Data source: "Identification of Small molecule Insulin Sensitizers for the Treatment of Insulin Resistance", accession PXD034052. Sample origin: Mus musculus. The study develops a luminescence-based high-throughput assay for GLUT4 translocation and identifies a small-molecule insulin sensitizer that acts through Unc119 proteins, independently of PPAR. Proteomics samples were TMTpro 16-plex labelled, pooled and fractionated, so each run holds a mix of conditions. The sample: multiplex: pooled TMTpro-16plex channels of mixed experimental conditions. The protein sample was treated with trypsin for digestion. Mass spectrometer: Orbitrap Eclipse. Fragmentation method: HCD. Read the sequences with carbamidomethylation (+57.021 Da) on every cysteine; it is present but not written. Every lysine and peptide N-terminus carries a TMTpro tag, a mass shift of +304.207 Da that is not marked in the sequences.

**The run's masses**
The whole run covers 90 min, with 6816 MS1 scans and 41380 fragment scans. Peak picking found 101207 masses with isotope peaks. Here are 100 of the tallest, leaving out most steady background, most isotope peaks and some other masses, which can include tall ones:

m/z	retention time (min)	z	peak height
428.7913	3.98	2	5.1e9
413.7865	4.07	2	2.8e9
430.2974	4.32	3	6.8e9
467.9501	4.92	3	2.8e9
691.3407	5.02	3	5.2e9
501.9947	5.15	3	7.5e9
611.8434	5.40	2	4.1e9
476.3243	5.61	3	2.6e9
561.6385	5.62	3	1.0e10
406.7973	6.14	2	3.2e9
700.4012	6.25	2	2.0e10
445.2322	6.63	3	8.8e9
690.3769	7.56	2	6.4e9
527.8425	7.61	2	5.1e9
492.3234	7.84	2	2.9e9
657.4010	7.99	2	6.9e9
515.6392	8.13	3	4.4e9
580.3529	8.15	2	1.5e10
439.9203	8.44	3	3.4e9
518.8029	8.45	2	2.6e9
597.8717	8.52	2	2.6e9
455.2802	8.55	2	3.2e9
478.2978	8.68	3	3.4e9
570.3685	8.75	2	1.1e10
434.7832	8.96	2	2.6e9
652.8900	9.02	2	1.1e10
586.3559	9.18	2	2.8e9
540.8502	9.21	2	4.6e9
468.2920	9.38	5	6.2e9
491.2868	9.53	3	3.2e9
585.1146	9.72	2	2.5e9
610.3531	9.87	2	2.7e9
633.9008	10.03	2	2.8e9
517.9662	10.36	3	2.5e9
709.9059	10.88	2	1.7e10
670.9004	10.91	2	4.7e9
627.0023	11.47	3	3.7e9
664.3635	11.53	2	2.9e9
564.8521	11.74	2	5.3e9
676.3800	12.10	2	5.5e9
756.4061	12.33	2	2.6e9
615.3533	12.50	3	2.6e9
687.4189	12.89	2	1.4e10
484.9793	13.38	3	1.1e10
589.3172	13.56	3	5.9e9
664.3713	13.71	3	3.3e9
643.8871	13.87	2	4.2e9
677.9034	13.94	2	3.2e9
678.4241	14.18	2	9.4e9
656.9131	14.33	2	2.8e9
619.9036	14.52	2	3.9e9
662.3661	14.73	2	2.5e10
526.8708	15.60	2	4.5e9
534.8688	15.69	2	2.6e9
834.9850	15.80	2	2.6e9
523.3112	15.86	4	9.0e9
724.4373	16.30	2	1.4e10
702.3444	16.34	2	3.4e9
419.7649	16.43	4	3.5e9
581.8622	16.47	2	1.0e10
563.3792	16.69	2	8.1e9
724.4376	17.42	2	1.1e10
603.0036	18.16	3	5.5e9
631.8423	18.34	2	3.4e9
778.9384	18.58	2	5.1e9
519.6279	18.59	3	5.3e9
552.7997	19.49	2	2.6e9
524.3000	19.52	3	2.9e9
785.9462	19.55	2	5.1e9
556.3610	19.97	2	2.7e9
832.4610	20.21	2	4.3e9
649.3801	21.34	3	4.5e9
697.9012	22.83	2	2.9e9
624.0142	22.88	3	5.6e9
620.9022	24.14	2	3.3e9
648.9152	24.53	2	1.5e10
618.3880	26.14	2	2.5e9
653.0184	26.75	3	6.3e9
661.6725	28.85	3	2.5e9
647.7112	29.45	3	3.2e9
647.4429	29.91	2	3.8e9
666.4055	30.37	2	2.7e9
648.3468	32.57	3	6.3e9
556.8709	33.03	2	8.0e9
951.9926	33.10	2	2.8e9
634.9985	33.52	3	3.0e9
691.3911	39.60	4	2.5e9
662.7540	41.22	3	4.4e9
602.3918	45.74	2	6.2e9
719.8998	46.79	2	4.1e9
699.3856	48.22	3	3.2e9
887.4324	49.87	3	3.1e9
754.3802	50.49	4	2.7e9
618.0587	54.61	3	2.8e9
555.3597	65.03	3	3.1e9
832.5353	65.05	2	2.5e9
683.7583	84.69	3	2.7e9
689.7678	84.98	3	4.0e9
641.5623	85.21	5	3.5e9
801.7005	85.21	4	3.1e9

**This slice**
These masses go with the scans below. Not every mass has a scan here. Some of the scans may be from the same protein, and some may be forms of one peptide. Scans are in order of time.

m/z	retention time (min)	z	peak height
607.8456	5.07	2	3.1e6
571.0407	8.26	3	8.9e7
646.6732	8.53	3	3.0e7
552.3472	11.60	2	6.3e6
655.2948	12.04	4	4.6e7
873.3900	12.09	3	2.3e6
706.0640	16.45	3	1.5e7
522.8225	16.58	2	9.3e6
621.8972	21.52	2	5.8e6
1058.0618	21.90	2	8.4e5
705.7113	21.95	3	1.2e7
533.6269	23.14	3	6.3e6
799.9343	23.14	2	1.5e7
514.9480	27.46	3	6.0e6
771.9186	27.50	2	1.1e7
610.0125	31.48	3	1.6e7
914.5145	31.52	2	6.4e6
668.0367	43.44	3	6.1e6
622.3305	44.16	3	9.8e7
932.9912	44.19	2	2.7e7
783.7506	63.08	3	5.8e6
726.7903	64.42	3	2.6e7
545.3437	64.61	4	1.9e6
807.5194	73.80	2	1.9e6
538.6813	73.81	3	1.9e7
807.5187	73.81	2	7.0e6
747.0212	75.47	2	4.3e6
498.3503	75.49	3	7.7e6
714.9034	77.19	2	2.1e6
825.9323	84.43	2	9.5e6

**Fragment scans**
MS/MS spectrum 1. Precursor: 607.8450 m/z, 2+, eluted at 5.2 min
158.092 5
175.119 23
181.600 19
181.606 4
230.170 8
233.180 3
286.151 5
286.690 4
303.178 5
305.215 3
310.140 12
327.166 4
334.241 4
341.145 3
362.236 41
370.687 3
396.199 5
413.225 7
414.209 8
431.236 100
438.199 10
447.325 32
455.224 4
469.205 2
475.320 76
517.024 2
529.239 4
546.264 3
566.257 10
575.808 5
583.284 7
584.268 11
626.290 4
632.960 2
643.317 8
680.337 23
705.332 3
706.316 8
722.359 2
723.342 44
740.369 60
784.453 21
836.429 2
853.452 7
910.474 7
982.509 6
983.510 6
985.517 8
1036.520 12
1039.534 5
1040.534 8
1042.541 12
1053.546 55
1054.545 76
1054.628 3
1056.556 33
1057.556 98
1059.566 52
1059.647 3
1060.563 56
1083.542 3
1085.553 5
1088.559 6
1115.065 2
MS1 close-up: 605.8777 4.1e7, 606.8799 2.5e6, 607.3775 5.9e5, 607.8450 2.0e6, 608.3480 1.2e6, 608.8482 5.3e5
Proposed peptides:
1. GIPPDQQR | 99%
Protein: Ubiquitin-ribosomal protein eS31 fusion protein (Rps27a, P62983) (or a close relative)
Peaks accounted for: y1-NH3+ 158.092, y1+ 175.119, y2-NH3+ 286.151, y2+ 303.178, whole tag 305.215, int PPD 310.140, a1+ 334.241, int PDQ 341.145, b1+ 362.236, y6++ 370.687, y3-H2O+ 413.225, y3-NH3+ 414.209, y3+ 431.236, int PPDQ 438.199, a2+ 447.325, int PDQQ 469.205, b2+ 475.320, y4-NH3+ 529.239, y4+ 546.264, int PPDQQ 566.257, y5-NH3+ 626.290, y5+ 643.317, y6-H2O+ 722.359, y6-NH3+ 723.342, y6+ 740.369, b5+ 784.453, y7-NH3+ 836.429, y7+ 853.452

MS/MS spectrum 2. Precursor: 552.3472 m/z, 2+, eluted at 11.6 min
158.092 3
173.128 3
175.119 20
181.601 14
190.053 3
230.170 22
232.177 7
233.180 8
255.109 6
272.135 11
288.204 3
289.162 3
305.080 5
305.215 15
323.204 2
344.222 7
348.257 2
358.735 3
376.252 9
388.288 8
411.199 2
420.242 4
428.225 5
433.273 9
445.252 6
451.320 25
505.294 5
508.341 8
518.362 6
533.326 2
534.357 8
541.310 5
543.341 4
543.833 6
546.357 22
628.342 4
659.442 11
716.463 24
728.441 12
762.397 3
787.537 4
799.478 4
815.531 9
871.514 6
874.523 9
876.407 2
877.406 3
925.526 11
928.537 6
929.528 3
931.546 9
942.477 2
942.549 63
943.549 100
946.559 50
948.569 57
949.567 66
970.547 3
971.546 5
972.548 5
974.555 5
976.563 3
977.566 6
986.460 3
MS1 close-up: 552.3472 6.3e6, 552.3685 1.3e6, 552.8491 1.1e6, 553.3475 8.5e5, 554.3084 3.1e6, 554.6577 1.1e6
Proposed peptides:
1. AGIIGVNR | 99%
Protein: Clathrin heavy chain 1 (Cltc, Q68FD5)
Peaks accounted for: y1-NH3+ 158.092, y1+ 175.119, y2-NH3+ 272.135, y2+ 289.162, whole tag 305.215, a1+ 348.257, b1+ 376.252, y4-NH3+ 428.225, b2+ 433.273, y4+ 445.252, a3+ 518.362, y5-NH3+ 541.310, precursor-H2O++ 543.341, precursor-NH3++ 543.833, b3+ 546.357, b4+ 659.442, b5+ 716.463, y7+ 728.441, a6+ 787.537, b6+ 815.531

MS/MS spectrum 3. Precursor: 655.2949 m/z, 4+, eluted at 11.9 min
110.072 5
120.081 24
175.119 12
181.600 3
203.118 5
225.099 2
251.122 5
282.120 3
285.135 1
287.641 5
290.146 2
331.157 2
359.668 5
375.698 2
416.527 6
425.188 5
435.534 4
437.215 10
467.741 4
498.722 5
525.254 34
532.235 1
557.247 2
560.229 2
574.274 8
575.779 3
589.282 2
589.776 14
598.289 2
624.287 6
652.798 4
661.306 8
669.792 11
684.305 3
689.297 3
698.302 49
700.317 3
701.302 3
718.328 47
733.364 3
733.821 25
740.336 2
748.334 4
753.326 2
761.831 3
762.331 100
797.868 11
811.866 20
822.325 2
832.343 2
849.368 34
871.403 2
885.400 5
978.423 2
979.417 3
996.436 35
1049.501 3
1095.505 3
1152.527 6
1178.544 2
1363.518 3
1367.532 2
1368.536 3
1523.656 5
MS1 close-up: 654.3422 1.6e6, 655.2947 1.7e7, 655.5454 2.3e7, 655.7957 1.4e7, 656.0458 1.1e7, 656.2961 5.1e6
Proposed peptides:
1. RECPSDECGAGVFMGSHFDR | 99%
Protein: Ubiquitin-ribosomal protein eS31 fusion protein (Rps27a, P62983)
Peaks accounted for: H immonium 110.072, F immonium 120.081, y1+ 175.119, int SH 225.099, int GSH 282.120, int HF 285.135, y4++ 287.641, y2+ 290.146, y5++ 331.157, y6++ 359.668, b3++ 375.698, y7++ 425.188, y3+ 437.215, b5++ 467.741, y8++ 498.722, b6++ 525.254, y4-NH3+ 557.247, y4+ 574.274, b7++ 589.776, y5+ 661.306, b8++ 669.792, b9-H2O++ 689.297, b9++ 698.302, y6-H2O+ 700.317, y6-NH3+ 701.302, y6+ 718.328, b3-NH3+ 733.364, b10++ 733.821, b11-H2O++ 753.326, b11++ 762.331, b12++ 811.866, y7-NH3+ 832.343, y7+ 849.368, b13++ 885.400, y8-H2O+ 978.423, y8+ 996.436, b6+ 1049.501, y9+ 1095.505, y10+ 1152.527, b7+ 1178.544, b11+ 1523.656

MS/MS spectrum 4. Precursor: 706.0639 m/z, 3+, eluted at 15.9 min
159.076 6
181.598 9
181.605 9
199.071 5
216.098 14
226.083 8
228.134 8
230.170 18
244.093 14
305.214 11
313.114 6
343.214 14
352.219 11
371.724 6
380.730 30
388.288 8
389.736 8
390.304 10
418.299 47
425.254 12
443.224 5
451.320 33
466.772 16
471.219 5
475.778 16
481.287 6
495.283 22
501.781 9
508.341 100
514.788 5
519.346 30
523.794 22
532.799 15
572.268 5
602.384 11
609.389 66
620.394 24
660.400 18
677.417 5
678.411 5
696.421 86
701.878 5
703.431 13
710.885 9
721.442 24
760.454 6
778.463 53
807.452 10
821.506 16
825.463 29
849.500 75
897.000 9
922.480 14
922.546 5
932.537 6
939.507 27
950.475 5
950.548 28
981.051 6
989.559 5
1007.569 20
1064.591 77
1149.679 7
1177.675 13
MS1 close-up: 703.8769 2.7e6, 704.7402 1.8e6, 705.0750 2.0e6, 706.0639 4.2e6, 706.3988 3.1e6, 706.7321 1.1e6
Proposed peptides:
1. ITTTGATGGLNESTGK | 99%
Protein: Podoplanin (Pdpn, Q62011)
Peaks accounted for: int TG 159.076, int TGG 216.098, int NE-H2O 226.083, int LN 228.134, int NE 244.093, whole tag 305.214, a1+ 390.304, b1+ 418.299, y1+ 451.320, y2+ 508.341, b2+ 519.346, b3-H2O+ 602.384, y3+ 609.389, b3+ 620.394, y4-H2O+ 678.411, y4+ 696.421, b4-H2O+ 703.431, b4+ 721.442, b5-H2O+ 760.454, b5+ 778.463, y5-H2O+ 807.452, a6+ 821.506, y5+ 825.463, b6+ 849.500, y6-NH3+ 922.480, b7-H2O+ 932.537, y6+ 939.507, b7+ 950.548, b8-H2O+ 989.559, b8+ 1007.569, b9+ 1064.591, a10+ 1149.679, b10+ 1177.675

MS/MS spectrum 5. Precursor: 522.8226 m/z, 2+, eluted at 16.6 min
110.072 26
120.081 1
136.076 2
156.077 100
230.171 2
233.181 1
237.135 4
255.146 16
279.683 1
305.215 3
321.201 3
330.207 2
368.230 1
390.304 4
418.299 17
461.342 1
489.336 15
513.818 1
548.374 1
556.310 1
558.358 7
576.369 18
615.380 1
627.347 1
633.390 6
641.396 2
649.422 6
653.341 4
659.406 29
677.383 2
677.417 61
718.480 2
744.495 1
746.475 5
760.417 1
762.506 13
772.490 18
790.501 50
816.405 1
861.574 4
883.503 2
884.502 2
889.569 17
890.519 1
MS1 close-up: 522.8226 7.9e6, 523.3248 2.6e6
Proposed peptides:
1. LASTLVH | 85%
2. IASTLVH | 15%
Mass alone cannot separate the I and L versions.
Protein: Clathrin heavy chain 1 (Cltc, Q68FD5) (or a close relative)
Peaks accounted for, taking the likeliest candidate: H immonium 110.072, y1+ 156.077, y2-H2O+ 237.135, y2+ 255.146, whole tag 305.215, y3+ 368.230, a1+ 390.304, b1+ 418.299, a2+ 461.342, b2+ 489.336, precursor-H2O++ 513.818, a3+ 548.374, y5+ 556.310, b3-H2O+ 558.358, b3+ 576.369, y6+ 627.347, a4+ 649.422, b4-H2O+ 659.406, b4+ 677.417, a5+ 762.506, b5-H2O+ 772.490, b5+ 790.501, a6+ 861.574, b6+ 889.569

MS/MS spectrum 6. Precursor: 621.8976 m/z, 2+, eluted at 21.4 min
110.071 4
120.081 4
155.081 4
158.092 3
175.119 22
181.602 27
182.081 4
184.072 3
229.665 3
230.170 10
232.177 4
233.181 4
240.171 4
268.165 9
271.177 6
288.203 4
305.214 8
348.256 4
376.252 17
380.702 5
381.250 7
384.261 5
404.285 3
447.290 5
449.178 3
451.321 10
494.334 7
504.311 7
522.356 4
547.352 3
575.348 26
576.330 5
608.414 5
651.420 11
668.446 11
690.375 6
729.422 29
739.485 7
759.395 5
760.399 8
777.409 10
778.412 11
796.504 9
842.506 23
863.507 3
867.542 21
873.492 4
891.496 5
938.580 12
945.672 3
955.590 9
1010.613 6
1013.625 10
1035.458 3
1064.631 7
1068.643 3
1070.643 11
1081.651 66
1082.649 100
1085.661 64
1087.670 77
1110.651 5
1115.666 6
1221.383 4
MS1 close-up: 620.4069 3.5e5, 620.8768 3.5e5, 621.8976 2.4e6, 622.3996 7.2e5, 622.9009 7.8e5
Proposed peptides:
1. AAGAPGIILR | 99%
Protein: Homologous-pairing protein 2 homolog (Psmc3ip, O35047)
Peaks accounted for: y1-NH3+ 158.092, y1+ 175.119, int PGI 268.165, y2-NH3+ 271.177, y2+ 288.203, whole tag 305.214, a1+ 348.256, b1+ 376.252, int PGII 381.250, y3-NH3+ 384.261, b2+ 447.290, int PGIIL 494.334, b3+ 504.311, a4+ 547.352, b4+ 575.348, y6-NH3+ 651.420, y6+ 668.446, b6+ 729.422, y7+ 739.485, y8+ 796.504, b7+ 842.506, y9+ 867.542, b8+ 955.590

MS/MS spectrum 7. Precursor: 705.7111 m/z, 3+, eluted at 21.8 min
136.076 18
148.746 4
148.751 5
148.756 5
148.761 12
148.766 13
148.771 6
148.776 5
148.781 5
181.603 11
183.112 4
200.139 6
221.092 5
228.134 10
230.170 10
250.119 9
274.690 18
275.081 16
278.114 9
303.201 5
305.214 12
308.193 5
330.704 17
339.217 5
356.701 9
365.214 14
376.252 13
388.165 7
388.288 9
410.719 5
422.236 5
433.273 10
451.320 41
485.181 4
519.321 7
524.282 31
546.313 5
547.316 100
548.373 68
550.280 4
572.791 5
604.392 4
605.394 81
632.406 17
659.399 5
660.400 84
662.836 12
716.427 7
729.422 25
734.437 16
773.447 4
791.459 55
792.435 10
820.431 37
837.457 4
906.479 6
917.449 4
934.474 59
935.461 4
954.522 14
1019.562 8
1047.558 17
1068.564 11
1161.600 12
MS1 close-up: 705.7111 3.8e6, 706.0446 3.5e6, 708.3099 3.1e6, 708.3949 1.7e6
Proposed peptides:
1. AGNLCNLNYGEGPK | 99%
Protein: Sorting and assembly machinery component 50 homolog (Samm50, Q8BGH2)
Peaks accounted for: Y immonium 136.076, int NL-CO 200.139, int YG 221.092, int NL 228.134, int NY-CO 250.119, y2++ 274.690, int CN 275.081, int NY 278.114, y3++ 303.201, whole tag 305.214, b1+ 376.252, int NLC 388.165, b2+ 433.273, y1+ 451.320, a3+ 519.321, b3+ 547.316, y2+ 548.373, y3+ 605.394, a4+ 632.406, b4+ 660.400, y4-H2O+ 716.427, y4+ 734.437, y5-H2O+ 773.447, y5+ 791.459, a5+ 792.435, b5+ 820.431, a6+ 906.479, b6-NH3+ 917.449, b6+ 934.474, y6+ 954.522, a7+ 1019.562, b7+ 1047.558, y7+ 1068.564, b8+ 1161.600

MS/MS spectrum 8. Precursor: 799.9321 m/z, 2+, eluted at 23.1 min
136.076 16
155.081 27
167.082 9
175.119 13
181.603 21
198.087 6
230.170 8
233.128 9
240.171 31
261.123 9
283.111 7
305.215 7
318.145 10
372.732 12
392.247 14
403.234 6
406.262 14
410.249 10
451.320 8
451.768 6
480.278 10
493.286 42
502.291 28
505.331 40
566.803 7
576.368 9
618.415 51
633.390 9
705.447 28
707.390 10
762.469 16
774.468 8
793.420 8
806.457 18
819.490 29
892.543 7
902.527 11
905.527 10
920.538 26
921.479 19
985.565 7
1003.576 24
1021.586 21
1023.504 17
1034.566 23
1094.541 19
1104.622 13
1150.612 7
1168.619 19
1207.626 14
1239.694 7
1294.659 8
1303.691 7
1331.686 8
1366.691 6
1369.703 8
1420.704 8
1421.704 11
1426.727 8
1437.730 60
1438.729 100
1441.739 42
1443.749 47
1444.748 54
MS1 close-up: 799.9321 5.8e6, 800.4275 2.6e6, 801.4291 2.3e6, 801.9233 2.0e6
Proposed peptides:
1. SLAGCQIINYR | 90%
Protein: Clathrin heavy chain 1 (Cltc, Q68FD5)
Peaks accounted for: Y immonium 136.076, y1+ 175.119, whole tag 305.215, b1+ 392.247, b2+ 505.331, b3+ 576.368, b4+ 633.390, b5+ 793.420, y6+ 806.457, b6+ 921.479, y8+ 1023.504, b7+ 1034.566, y9+ 1094.541, y10+ 1207.626

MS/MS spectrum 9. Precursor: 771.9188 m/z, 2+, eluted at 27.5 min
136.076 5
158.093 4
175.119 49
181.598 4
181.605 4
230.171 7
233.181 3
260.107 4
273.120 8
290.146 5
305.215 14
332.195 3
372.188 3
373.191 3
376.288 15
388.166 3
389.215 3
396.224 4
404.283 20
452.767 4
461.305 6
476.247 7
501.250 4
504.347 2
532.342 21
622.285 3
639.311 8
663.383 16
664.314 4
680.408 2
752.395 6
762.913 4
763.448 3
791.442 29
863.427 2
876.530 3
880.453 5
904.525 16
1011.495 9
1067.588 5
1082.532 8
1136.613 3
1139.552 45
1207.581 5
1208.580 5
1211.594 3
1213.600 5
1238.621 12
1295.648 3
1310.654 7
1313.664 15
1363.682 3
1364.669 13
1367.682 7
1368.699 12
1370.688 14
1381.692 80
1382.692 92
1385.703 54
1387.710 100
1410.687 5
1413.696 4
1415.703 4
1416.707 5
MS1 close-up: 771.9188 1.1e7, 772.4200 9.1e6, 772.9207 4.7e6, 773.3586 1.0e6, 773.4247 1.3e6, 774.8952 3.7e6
Proposed peptides:
1. VGAMQLYSVDR | 99%
Protein: Clathrin heavy chain 1 (Cltc, Q68FD5)
Peaks accounted for: Y immonium 136.076, y1-NH3+ 158.093, y1+ 175.119, int GAM 260.107, y2-NH3+ 273.120, y2+ 290.146, whole tag 305.215, y3-NH3+ 372.188, int MQL 373.191, a1+ 376.288, int GAMQ 388.166, y3+ 389.215, b1+ 404.283, b2+ 461.305, y4+ 476.247, a3+ 504.347, b3+ 532.342, y5-NH3+ 622.285, y5+ 639.311, b4+ 663.383, y6+ 752.395, precursor-H2O++ 762.913, a5+ 763.448, b5+ 791.442, y7-NH3+ 863.427, a6+ 876.530, y7+ 880.453, b6+ 904.525, y8+ 1011.495, b7+ 1067.588, y9+ 1082.532, b8-H2O+ 1136.613, y10+ 1139.552

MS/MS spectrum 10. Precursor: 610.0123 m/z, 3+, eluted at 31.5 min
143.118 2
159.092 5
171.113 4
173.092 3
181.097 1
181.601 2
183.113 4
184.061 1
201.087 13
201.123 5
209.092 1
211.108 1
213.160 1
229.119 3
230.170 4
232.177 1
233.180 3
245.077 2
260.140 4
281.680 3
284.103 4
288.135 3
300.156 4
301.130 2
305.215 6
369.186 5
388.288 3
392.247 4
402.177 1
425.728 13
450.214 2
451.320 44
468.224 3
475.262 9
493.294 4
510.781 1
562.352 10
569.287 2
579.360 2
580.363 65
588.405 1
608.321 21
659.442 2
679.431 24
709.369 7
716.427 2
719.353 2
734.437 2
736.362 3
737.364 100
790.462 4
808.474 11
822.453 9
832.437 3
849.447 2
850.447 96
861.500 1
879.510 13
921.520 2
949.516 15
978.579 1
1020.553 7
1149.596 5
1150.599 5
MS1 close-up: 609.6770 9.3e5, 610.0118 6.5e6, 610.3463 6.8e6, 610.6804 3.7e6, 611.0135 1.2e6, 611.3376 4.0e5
Proposed peptides:
1. STDELVAEVEK | 99%
Protein: Clathrin heavy chain 1 (Cltc, Q68FD5)
Peaks accounted for: int VA-CO 143.118, int VA 171.113, int AE-CO 173.092, int AE 201.087, int EV-CO 201.123, int EV-H2O 211.108, int LV 213.160, int EV 229.119, int DE 245.077, y2-H2O++ 281.680, int VAE 300.156, whole tag 305.215, b1+ 392.247, y1+ 451.320, b2+ 493.294, y2-H2O+ 562.352, y2+ 580.363, b3+ 608.321, y3+ 679.431, a4+ 709.369, b4-H2O+ 719.353, b4+ 737.364, y4-H2O+ 790.462, y4+ 808.474, a5+ 822.453, b5-H2O+ 832.437, b5+ 850.447, y5-H2O+ 861.500, y5+ 879.510, a6+ 921.520, b6+ 949.516, y6+ 978.579, b7+ 1020.553, b8+ 1149.596, b8+ iso1 1150.599

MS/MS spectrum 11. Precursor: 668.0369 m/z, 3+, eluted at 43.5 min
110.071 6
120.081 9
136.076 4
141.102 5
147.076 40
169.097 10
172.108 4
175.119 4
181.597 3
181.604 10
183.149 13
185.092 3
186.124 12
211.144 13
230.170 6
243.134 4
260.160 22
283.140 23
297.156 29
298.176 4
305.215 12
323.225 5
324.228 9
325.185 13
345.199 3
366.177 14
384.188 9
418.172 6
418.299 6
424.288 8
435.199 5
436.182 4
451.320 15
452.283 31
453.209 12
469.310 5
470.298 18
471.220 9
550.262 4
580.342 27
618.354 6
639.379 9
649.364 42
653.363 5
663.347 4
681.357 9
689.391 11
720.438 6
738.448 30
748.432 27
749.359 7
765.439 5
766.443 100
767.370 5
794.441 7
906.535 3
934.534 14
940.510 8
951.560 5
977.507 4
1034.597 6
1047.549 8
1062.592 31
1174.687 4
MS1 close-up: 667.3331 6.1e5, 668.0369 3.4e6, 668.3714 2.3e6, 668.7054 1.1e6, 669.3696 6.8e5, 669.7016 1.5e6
Proposed peptides:
1. FQSVPAQPGQTSPLLQ | 99%
Protein: Clathrin heavy chain 1 (Cltc, Q68FD5)
Peaks accounted for: F immonium 120.081, int PA-CO 141.102, y1+ 147.076, int PA 169.097, int PL-CO 183.149, int SP 185.092, int PL 211.144, y2-NH3+ 243.134, y2+ 260.160, int QPG 283.140, int PAQ 297.156, int SPL 298.176, whole tag 305.215, int PLL 324.228, int PGQT 384.188, a1+ 424.288, b1+ 452.283, y4+ 470.298, int PGQTS 471.220, b2+ 580.342, a3+ 639.379, b3-H2O+ 649.364, a4+ 738.448, b4-H2O+ 748.432, b4+ 766.443, a6+ 906.535, b6+ 934.534, y9+ 940.510, a7+ 1034.597, b7+ 1062.592

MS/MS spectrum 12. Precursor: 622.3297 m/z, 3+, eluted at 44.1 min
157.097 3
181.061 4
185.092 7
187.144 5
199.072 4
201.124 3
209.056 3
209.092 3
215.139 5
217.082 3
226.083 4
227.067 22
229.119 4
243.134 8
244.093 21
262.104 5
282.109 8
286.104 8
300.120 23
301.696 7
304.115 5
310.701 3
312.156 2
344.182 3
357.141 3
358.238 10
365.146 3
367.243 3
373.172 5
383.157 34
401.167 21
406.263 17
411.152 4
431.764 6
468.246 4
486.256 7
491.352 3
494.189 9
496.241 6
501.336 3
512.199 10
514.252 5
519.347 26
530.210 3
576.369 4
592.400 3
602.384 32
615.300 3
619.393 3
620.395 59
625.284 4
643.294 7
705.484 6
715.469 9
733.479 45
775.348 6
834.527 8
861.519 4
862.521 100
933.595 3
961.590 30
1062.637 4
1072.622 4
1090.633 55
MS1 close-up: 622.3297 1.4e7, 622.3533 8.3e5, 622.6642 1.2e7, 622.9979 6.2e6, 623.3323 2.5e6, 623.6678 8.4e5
Proposed peptides:
1. TITLEVEPSDTIEN | 99%
Protein: Ubiquitin-ribosomal protein eS31 fusion protein (Rps27a, P62983) (or a close relative)
Peaks accounted for: int PS-CO 157.097, int PS 185.092, int IT-CO 187.144, int DT-H2O 199.072, int EV-CO 201.124, int IT 215.139, int DT 217.082, int EV 229.119, int LE 243.134, y2-H2O+ 244.093, y2+ 262.104, int PSD-H2O 282.109, int SDT-H2O 286.104, int PSD 300.120, int SDT 304.115, int TLE 344.182, int PSDT 401.167, b1+ 406.263, a2+ 491.352, b2-H2O+ 501.336, int PSDTI 514.252, b2+ 519.347, a3+ 592.400, b3-H2O+ 602.384, b3+ 620.395, int PSDTIE 643.294, a4+ 705.484, b4-H2O+ 715.469, b4+ 733.479, y7+ 775.348, a5+ 834.527, b5+ 862.521, a6+ 933.595, b6+ 961.590, a7+ 1062.637, b7-H2O+ 1072.622, b7+ 1090.633

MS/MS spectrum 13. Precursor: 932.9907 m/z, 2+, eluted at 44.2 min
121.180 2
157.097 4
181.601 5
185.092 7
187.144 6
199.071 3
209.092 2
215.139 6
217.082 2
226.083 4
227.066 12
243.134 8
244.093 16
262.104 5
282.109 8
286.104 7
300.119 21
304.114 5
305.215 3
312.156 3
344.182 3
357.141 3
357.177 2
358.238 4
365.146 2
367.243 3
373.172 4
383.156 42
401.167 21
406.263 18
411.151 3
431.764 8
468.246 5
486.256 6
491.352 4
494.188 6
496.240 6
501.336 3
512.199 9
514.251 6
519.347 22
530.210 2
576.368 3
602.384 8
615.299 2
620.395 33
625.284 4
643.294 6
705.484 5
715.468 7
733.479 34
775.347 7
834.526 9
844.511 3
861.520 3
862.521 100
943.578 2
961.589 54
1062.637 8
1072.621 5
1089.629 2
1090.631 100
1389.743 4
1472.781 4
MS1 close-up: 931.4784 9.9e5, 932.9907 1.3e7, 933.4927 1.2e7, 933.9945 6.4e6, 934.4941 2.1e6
The same neutral mass as scan 12, at another charge and at about the same time. The peaks in common include that scan's b2+, b3+, b4+, b5+, b6+, b7+, y2+ and y7+.
Proposed peptides:
1. TITLEVEPSDTIEN | 99%
Protein: Ubiquitin-ribosomal protein eS31 fusion protein (Rps27a, P62983) (or a close relative)
Peaks accounted for: int PS-CO 157.097, int PS 185.092, int IT-CO 187.144, int DT-H2O 199.071, int IT 215.139, int DT 217.082, int LE 243.134, y2-H2O+ 244.093, y2+ 262.104, int PSD-H2O 282.109, int SDT-H2O 286.104, int PSD 300.119, int SDT 304.114, whole tag 305.215, int TLE 344.182, y3-H2O+ 357.177, int PSDT 401.167, b1+ 406.263, a2+ 491.352, b2-H2O+ 501.336, int PSDTI 514.251, b2+ 519.347, b3-H2O+ 602.384, b3+ 620.395, int PSDTIE 643.294, a4+ 705.484, b4-H2O+ 715.468, b4+ 733.479, y7+ 775.347, a5+ 834.526, b5-H2O+ 844.511, b5+ 862.521, b6-H2O+ 943.578, b6+ 961.589, a7+ 1062.637, b7-H2O+ 1072.621, b7+ 1090.631, b10+ 1389.743, b11-H2O+ 1472.781

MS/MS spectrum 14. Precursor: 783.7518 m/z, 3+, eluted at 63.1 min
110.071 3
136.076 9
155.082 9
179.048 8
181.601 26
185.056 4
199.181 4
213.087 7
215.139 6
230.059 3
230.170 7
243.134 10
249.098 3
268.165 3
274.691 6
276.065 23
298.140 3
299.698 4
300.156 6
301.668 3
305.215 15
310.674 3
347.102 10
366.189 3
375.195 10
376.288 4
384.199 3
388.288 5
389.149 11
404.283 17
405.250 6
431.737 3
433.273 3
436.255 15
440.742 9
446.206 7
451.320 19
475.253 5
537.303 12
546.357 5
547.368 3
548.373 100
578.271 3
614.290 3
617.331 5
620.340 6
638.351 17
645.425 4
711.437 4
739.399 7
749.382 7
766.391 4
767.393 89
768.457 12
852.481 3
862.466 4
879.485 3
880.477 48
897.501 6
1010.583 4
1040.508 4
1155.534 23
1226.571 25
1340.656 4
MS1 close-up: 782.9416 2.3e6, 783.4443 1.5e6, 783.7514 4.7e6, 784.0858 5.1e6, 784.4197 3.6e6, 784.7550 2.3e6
Proposed peptides:
1. MTTELCDAILEGYPK | 99%
Protein: Homologous-pairing protein 2 homolog (Psmc3ip, O35047)
Peaks accounted for: Y immonium 136.076, int EL-CO 215.139, int EL 243.134, y2++ 274.691, int CD 276.065, int DAI 300.156, whole tag 305.215, int CDA 347.102, int LCD 389.149, b1+ 436.255, y5-NH3++ 440.742, y1+ 451.320, b2+ 537.303, y2+ 548.373, b3-H2O+ 620.340, b3+ 638.351, y3+ 711.437, a4+ 739.399, b4-H2O+ 749.382, b4+ 767.393, y4+ 768.457, a5+ 852.481, b5-H2O+ 862.466, y5-H2O+ 879.485, b5+ 880.477, y5+ 897.501, y6+ 1010.583, b6+ 1040.508, b7+ 1155.534, b8+ 1226.571

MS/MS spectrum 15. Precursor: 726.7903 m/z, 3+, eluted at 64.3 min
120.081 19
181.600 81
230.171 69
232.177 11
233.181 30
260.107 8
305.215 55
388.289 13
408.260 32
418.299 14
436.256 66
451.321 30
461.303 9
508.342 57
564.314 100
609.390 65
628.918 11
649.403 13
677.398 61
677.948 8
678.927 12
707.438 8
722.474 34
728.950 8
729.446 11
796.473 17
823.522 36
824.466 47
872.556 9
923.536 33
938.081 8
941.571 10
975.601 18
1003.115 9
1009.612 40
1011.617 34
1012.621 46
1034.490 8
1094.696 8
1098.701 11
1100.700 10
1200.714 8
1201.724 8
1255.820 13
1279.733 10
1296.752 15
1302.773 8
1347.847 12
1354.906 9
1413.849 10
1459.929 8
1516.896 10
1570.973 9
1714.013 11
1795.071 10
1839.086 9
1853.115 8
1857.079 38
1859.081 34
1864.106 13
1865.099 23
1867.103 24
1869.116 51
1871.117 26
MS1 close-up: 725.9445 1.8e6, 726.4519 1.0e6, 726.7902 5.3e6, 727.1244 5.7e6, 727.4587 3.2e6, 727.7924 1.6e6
Proposed peptides:
1. MQIFVKTLTGK | 99%
Protein: Ubiquitin-ribosomal protein eS31 fusion protein (Rps27a, P62983) (or a close relative)
Peaks accounted for: F immonium 120.081, whole tag 305.215, a1+ 408.260, b1+ 436.256, y1+ 451.321, y2+ 508.342, b2+ 564.314, y3+ 609.390, a3+ 649.403, b3+ 677.398, y7++ 677.948, y4+ 722.474, b7++ 728.950, b7++ iso1 729.446, a4+ 796.473, y5+ 823.522, b4+ 824.466, b5+ 923.536, y6+ 1255.820

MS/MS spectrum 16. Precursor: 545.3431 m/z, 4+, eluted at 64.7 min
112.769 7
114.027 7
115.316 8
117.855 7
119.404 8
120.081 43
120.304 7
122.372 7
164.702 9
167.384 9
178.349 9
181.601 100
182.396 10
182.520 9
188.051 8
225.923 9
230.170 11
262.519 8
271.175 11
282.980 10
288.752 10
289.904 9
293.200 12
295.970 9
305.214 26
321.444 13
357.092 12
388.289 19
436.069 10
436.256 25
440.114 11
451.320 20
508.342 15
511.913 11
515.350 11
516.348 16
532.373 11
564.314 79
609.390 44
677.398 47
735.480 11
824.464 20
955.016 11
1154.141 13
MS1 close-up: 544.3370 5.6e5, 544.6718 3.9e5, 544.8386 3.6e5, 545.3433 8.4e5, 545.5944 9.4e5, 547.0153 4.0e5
Same neutral mass as scan 15, in a different charge state and at about the same time. Shared peaks include that scan's b1+, b2+, b3+, b4+, y1+, y2+ and y3+.
Proposed peptides:
1. MQIFVKTLTGK | 99%
Protein: Ubiquitin-ribosomal protein eS31 fusion protein (Rps27a, P62983) (or a close relative)
Peaks accounted for: F immonium 120.081, whole tag 305.214, b1+ 436.256, y1+ 451.320, y2+ 508.342, b2+ 564.314, y3+ 609.390, b3+ 677.398, b4+ 824.464

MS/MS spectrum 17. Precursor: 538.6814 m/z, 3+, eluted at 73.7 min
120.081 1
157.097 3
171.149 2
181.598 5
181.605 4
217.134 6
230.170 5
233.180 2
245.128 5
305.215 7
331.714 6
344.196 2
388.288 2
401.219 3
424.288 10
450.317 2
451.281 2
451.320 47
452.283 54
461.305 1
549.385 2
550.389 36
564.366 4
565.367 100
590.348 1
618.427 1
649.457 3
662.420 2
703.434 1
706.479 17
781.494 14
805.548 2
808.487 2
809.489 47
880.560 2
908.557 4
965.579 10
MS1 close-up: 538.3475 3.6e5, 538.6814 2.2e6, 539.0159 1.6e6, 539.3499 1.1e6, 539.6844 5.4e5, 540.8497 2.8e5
Proposed peptides:
1. FIPFVGVVK | 99%
Protein: Phosphofurin acidic cluster sorting protein 2 (Pacs2, Q3V3Q7)
Peaks accounted for: F immonium 120.081, int VG 157.097, int PF-CO 217.134, int PF 245.128, whole tag 305.215, int PFV 344.196, int PFVG 401.219, a1+ 424.288, y1+ 451.320, b1+ 452.283, y2+ 550.389, b2+ 565.367, y3+ 649.457, b3+ 662.420, y4+ 706.479, a4+ 781.494, y5+ 805.548, b4+ 809.489, a5+ 880.560, b5+ 908.557, b6+ 965.579

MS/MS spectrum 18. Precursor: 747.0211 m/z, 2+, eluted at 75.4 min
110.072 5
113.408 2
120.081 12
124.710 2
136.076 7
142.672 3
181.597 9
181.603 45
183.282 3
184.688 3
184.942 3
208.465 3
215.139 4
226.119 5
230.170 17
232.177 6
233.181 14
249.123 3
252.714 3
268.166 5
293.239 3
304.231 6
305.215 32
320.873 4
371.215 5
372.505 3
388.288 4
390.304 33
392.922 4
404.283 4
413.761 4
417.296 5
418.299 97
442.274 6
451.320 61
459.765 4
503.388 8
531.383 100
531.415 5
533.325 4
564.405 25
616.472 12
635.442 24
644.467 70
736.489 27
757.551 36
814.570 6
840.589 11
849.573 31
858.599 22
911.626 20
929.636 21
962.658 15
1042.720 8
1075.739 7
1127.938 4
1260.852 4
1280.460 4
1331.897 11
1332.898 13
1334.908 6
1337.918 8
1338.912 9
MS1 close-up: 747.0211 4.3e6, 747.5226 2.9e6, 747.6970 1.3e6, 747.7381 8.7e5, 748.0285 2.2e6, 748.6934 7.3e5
Proposed peptides:
1. LLILTAIK | 99%
Protein: Clathrin heavy chain 1 (Cltc, Q68FD5)
Peaks accounted for: int LT 215.139, whole tag 305.215, a1+ 390.304, b1+ 418.299, y1+ 451.320, a2+ 503.388, b2+ 531.383, y2+ 564.405, a3+ 616.472, y3+ 635.442, b3+ 644.467, y4+ 736.489, b4+ 757.551, b5-H2O+ 840.589, y5+ 849.573, b5+ 858.599, b6-H2O+ 911.626, b6+ 929.636, y6+ 962.658, b7+ 1042.720, y7+ 1075.739

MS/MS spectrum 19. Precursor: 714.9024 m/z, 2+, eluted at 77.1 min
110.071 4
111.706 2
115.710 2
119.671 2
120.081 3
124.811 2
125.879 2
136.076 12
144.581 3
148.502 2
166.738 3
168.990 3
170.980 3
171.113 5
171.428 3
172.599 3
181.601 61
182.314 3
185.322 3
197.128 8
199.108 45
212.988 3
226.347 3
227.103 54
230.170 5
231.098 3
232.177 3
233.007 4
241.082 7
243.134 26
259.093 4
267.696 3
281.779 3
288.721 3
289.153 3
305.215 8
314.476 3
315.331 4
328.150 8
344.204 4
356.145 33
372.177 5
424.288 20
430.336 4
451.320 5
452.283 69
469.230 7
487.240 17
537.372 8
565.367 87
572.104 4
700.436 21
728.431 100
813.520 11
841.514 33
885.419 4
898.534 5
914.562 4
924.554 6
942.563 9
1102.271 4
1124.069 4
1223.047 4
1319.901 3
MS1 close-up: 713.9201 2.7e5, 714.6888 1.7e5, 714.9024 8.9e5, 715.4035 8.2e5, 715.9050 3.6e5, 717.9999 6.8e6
Proposed peptides:
1. FIYITPEEL | 98%
Protein: DDRGK domain-containing protein 1 (Ddrgk1, Q80WW9)
Peaks accounted for: F immonium 120.081, Y immonium 136.076, int TP-CO 171.113, int TP 199.108, int PE 227.103, int EE-CO 231.098, int EE-H2O 241.082, y2-H2O+ 243.134, int EE 259.093, whole tag 305.215, int TPE 328.150, int PEE 356.145, y3-H2O+ 372.177, a1+ 424.288, b1+ 452.283, y4-H2O+ 469.230, y4+ 487.240, a2+ 537.372, b2+ 565.367, a3+ 700.436, b3+ 728.431, a4+ 813.520, b4+ 841.514, a5+ 914.562, b5-H2O+ 924.554, b5+ 942.563

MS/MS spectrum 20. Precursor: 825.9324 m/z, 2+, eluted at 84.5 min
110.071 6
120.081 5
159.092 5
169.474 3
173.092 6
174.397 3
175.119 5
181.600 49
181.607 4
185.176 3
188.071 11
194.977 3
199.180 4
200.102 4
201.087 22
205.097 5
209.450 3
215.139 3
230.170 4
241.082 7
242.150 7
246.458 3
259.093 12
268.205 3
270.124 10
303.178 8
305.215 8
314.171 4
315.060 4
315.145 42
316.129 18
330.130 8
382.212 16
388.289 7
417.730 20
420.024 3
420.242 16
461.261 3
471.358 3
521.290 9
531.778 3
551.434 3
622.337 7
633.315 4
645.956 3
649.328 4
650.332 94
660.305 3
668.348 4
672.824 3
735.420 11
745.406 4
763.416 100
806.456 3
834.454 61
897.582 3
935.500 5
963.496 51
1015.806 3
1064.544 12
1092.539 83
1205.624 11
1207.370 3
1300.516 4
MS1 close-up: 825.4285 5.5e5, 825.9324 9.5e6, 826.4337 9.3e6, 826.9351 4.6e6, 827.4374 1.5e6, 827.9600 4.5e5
Proposed peptides:
1. DTELAEELLQW | 99%
Protein: Clathrin heavy chain 1 (Cltc, Q68FD5)
Peaks accounted for: W immonium 159.092, int AE-CO 173.092, int AE 201.087, y1+ 205.097, int EE-H2O 241.082, int LQ 242.150, int EE 259.093, whole tag 305.215, int ELA 314.171, y2-H2O+ 315.145, y2-NH3+ 316.129, int AEE 330.130, b1+ 420.242, b2+ 521.290, a3+ 622.337, b3+ 650.332, a4+ 735.420, b4-H2O+ 745.406, b4+ 763.416, a5+ 806.456, b5+ 834.454, a6+ 935.500, b6+ 963.496, a7+ 1064.544, b7+ 1092.539, b8+ 1205.624

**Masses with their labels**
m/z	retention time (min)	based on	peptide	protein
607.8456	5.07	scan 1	GIPPDQQR	Rps27a (or a close relative)
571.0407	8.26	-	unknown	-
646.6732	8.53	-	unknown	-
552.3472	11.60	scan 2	AGIIGVNR	Cltc
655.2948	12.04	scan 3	RECPSDECGAGVFMGSHFDR	Rps27a
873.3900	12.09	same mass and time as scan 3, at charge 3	RECPSDECGAGVFMGSHFDR	Rps27a
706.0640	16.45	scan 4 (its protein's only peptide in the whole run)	ITTTGATGGLNESTGK	Pdpn (rests on one peptide)
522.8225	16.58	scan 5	LASTLVH	Cltc (or a close relative)
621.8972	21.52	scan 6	AAGAPGIILR	Psmc3ip
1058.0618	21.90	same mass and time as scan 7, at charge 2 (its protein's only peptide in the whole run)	AGNLCNLNYGEGPK	Samm50 (rests on one peptide)
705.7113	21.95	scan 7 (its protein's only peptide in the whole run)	AGNLCNLNYGEGPK	Samm50 (rests on one peptide)
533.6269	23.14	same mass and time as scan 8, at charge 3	SLAGCQIINYR	Cltc
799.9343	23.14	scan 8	SLAGCQIINYR	Cltc
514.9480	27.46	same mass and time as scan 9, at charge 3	VGAMQLYSVDR	Cltc
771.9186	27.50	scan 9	VGAMQLYSVDR	Cltc
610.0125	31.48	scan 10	STDELVAEVEK	Cltc
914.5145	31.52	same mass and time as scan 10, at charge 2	STDELVAEVEK	Cltc
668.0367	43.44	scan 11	FQSVPAQPGQTSPLLQ	Cltc
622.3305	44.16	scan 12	TITLEVEPSDTIEN	Rps27a (or a close relative)
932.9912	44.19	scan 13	TITLEVEPSDTIEN	Rps27a (or a close relative)
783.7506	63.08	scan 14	MTTELCDAILEGYPK	Psmc3ip
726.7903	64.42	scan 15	MQIFVKTLTGK	Rps27a (or a close relative)
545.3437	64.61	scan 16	MQIFVKTLTGK	Rps27a (or a close relative)
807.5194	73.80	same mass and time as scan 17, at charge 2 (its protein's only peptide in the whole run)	FIPFVGVVK	Pacs2 (rests on one peptide)
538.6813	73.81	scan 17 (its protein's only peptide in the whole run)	FIPFVGVVK	Pacs2 (rests on one peptide)
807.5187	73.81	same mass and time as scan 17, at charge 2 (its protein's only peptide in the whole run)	FIPFVGVVK	Pacs2 (rests on one peptide)
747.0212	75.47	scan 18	LLILTAIK	Cltc
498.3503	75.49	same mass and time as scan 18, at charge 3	LLILTAIK	Cltc
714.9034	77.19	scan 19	FIYITPEEL	Ddrgk1
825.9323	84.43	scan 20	DTELAEELLQW	Cltc

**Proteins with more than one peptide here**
- Scans 1, 3, 12, 13, 15 and 16: 4 peptides of Ubiquitin-ribosomal protein eS31 fusion protein (Rps27a, P62983). These scans cover residues 1-25, 35-42 and 119-138 of its 156 residues. 3 of the peptides could also come from a close relative.
- Scans 2, 5, 8, 9, 10, 11, 18 and 20: 8 peptides of Clathrin heavy chain 1 (Cltc, Q68FD5). These scans cover residues 147-157, 178-188, 313-320, 401-416, 841-851, 1027-1034, 1227-1233 and 1546-1556 of its 1675 residues. 1 of the peptides could also come from a close relative.
- Scans 6 and 14: 2 peptides of Homologous-pairing protein 2 homolog (Psmc3ip, O35047). These scans cover residues 9-18 and 179-193 of its 217 residues.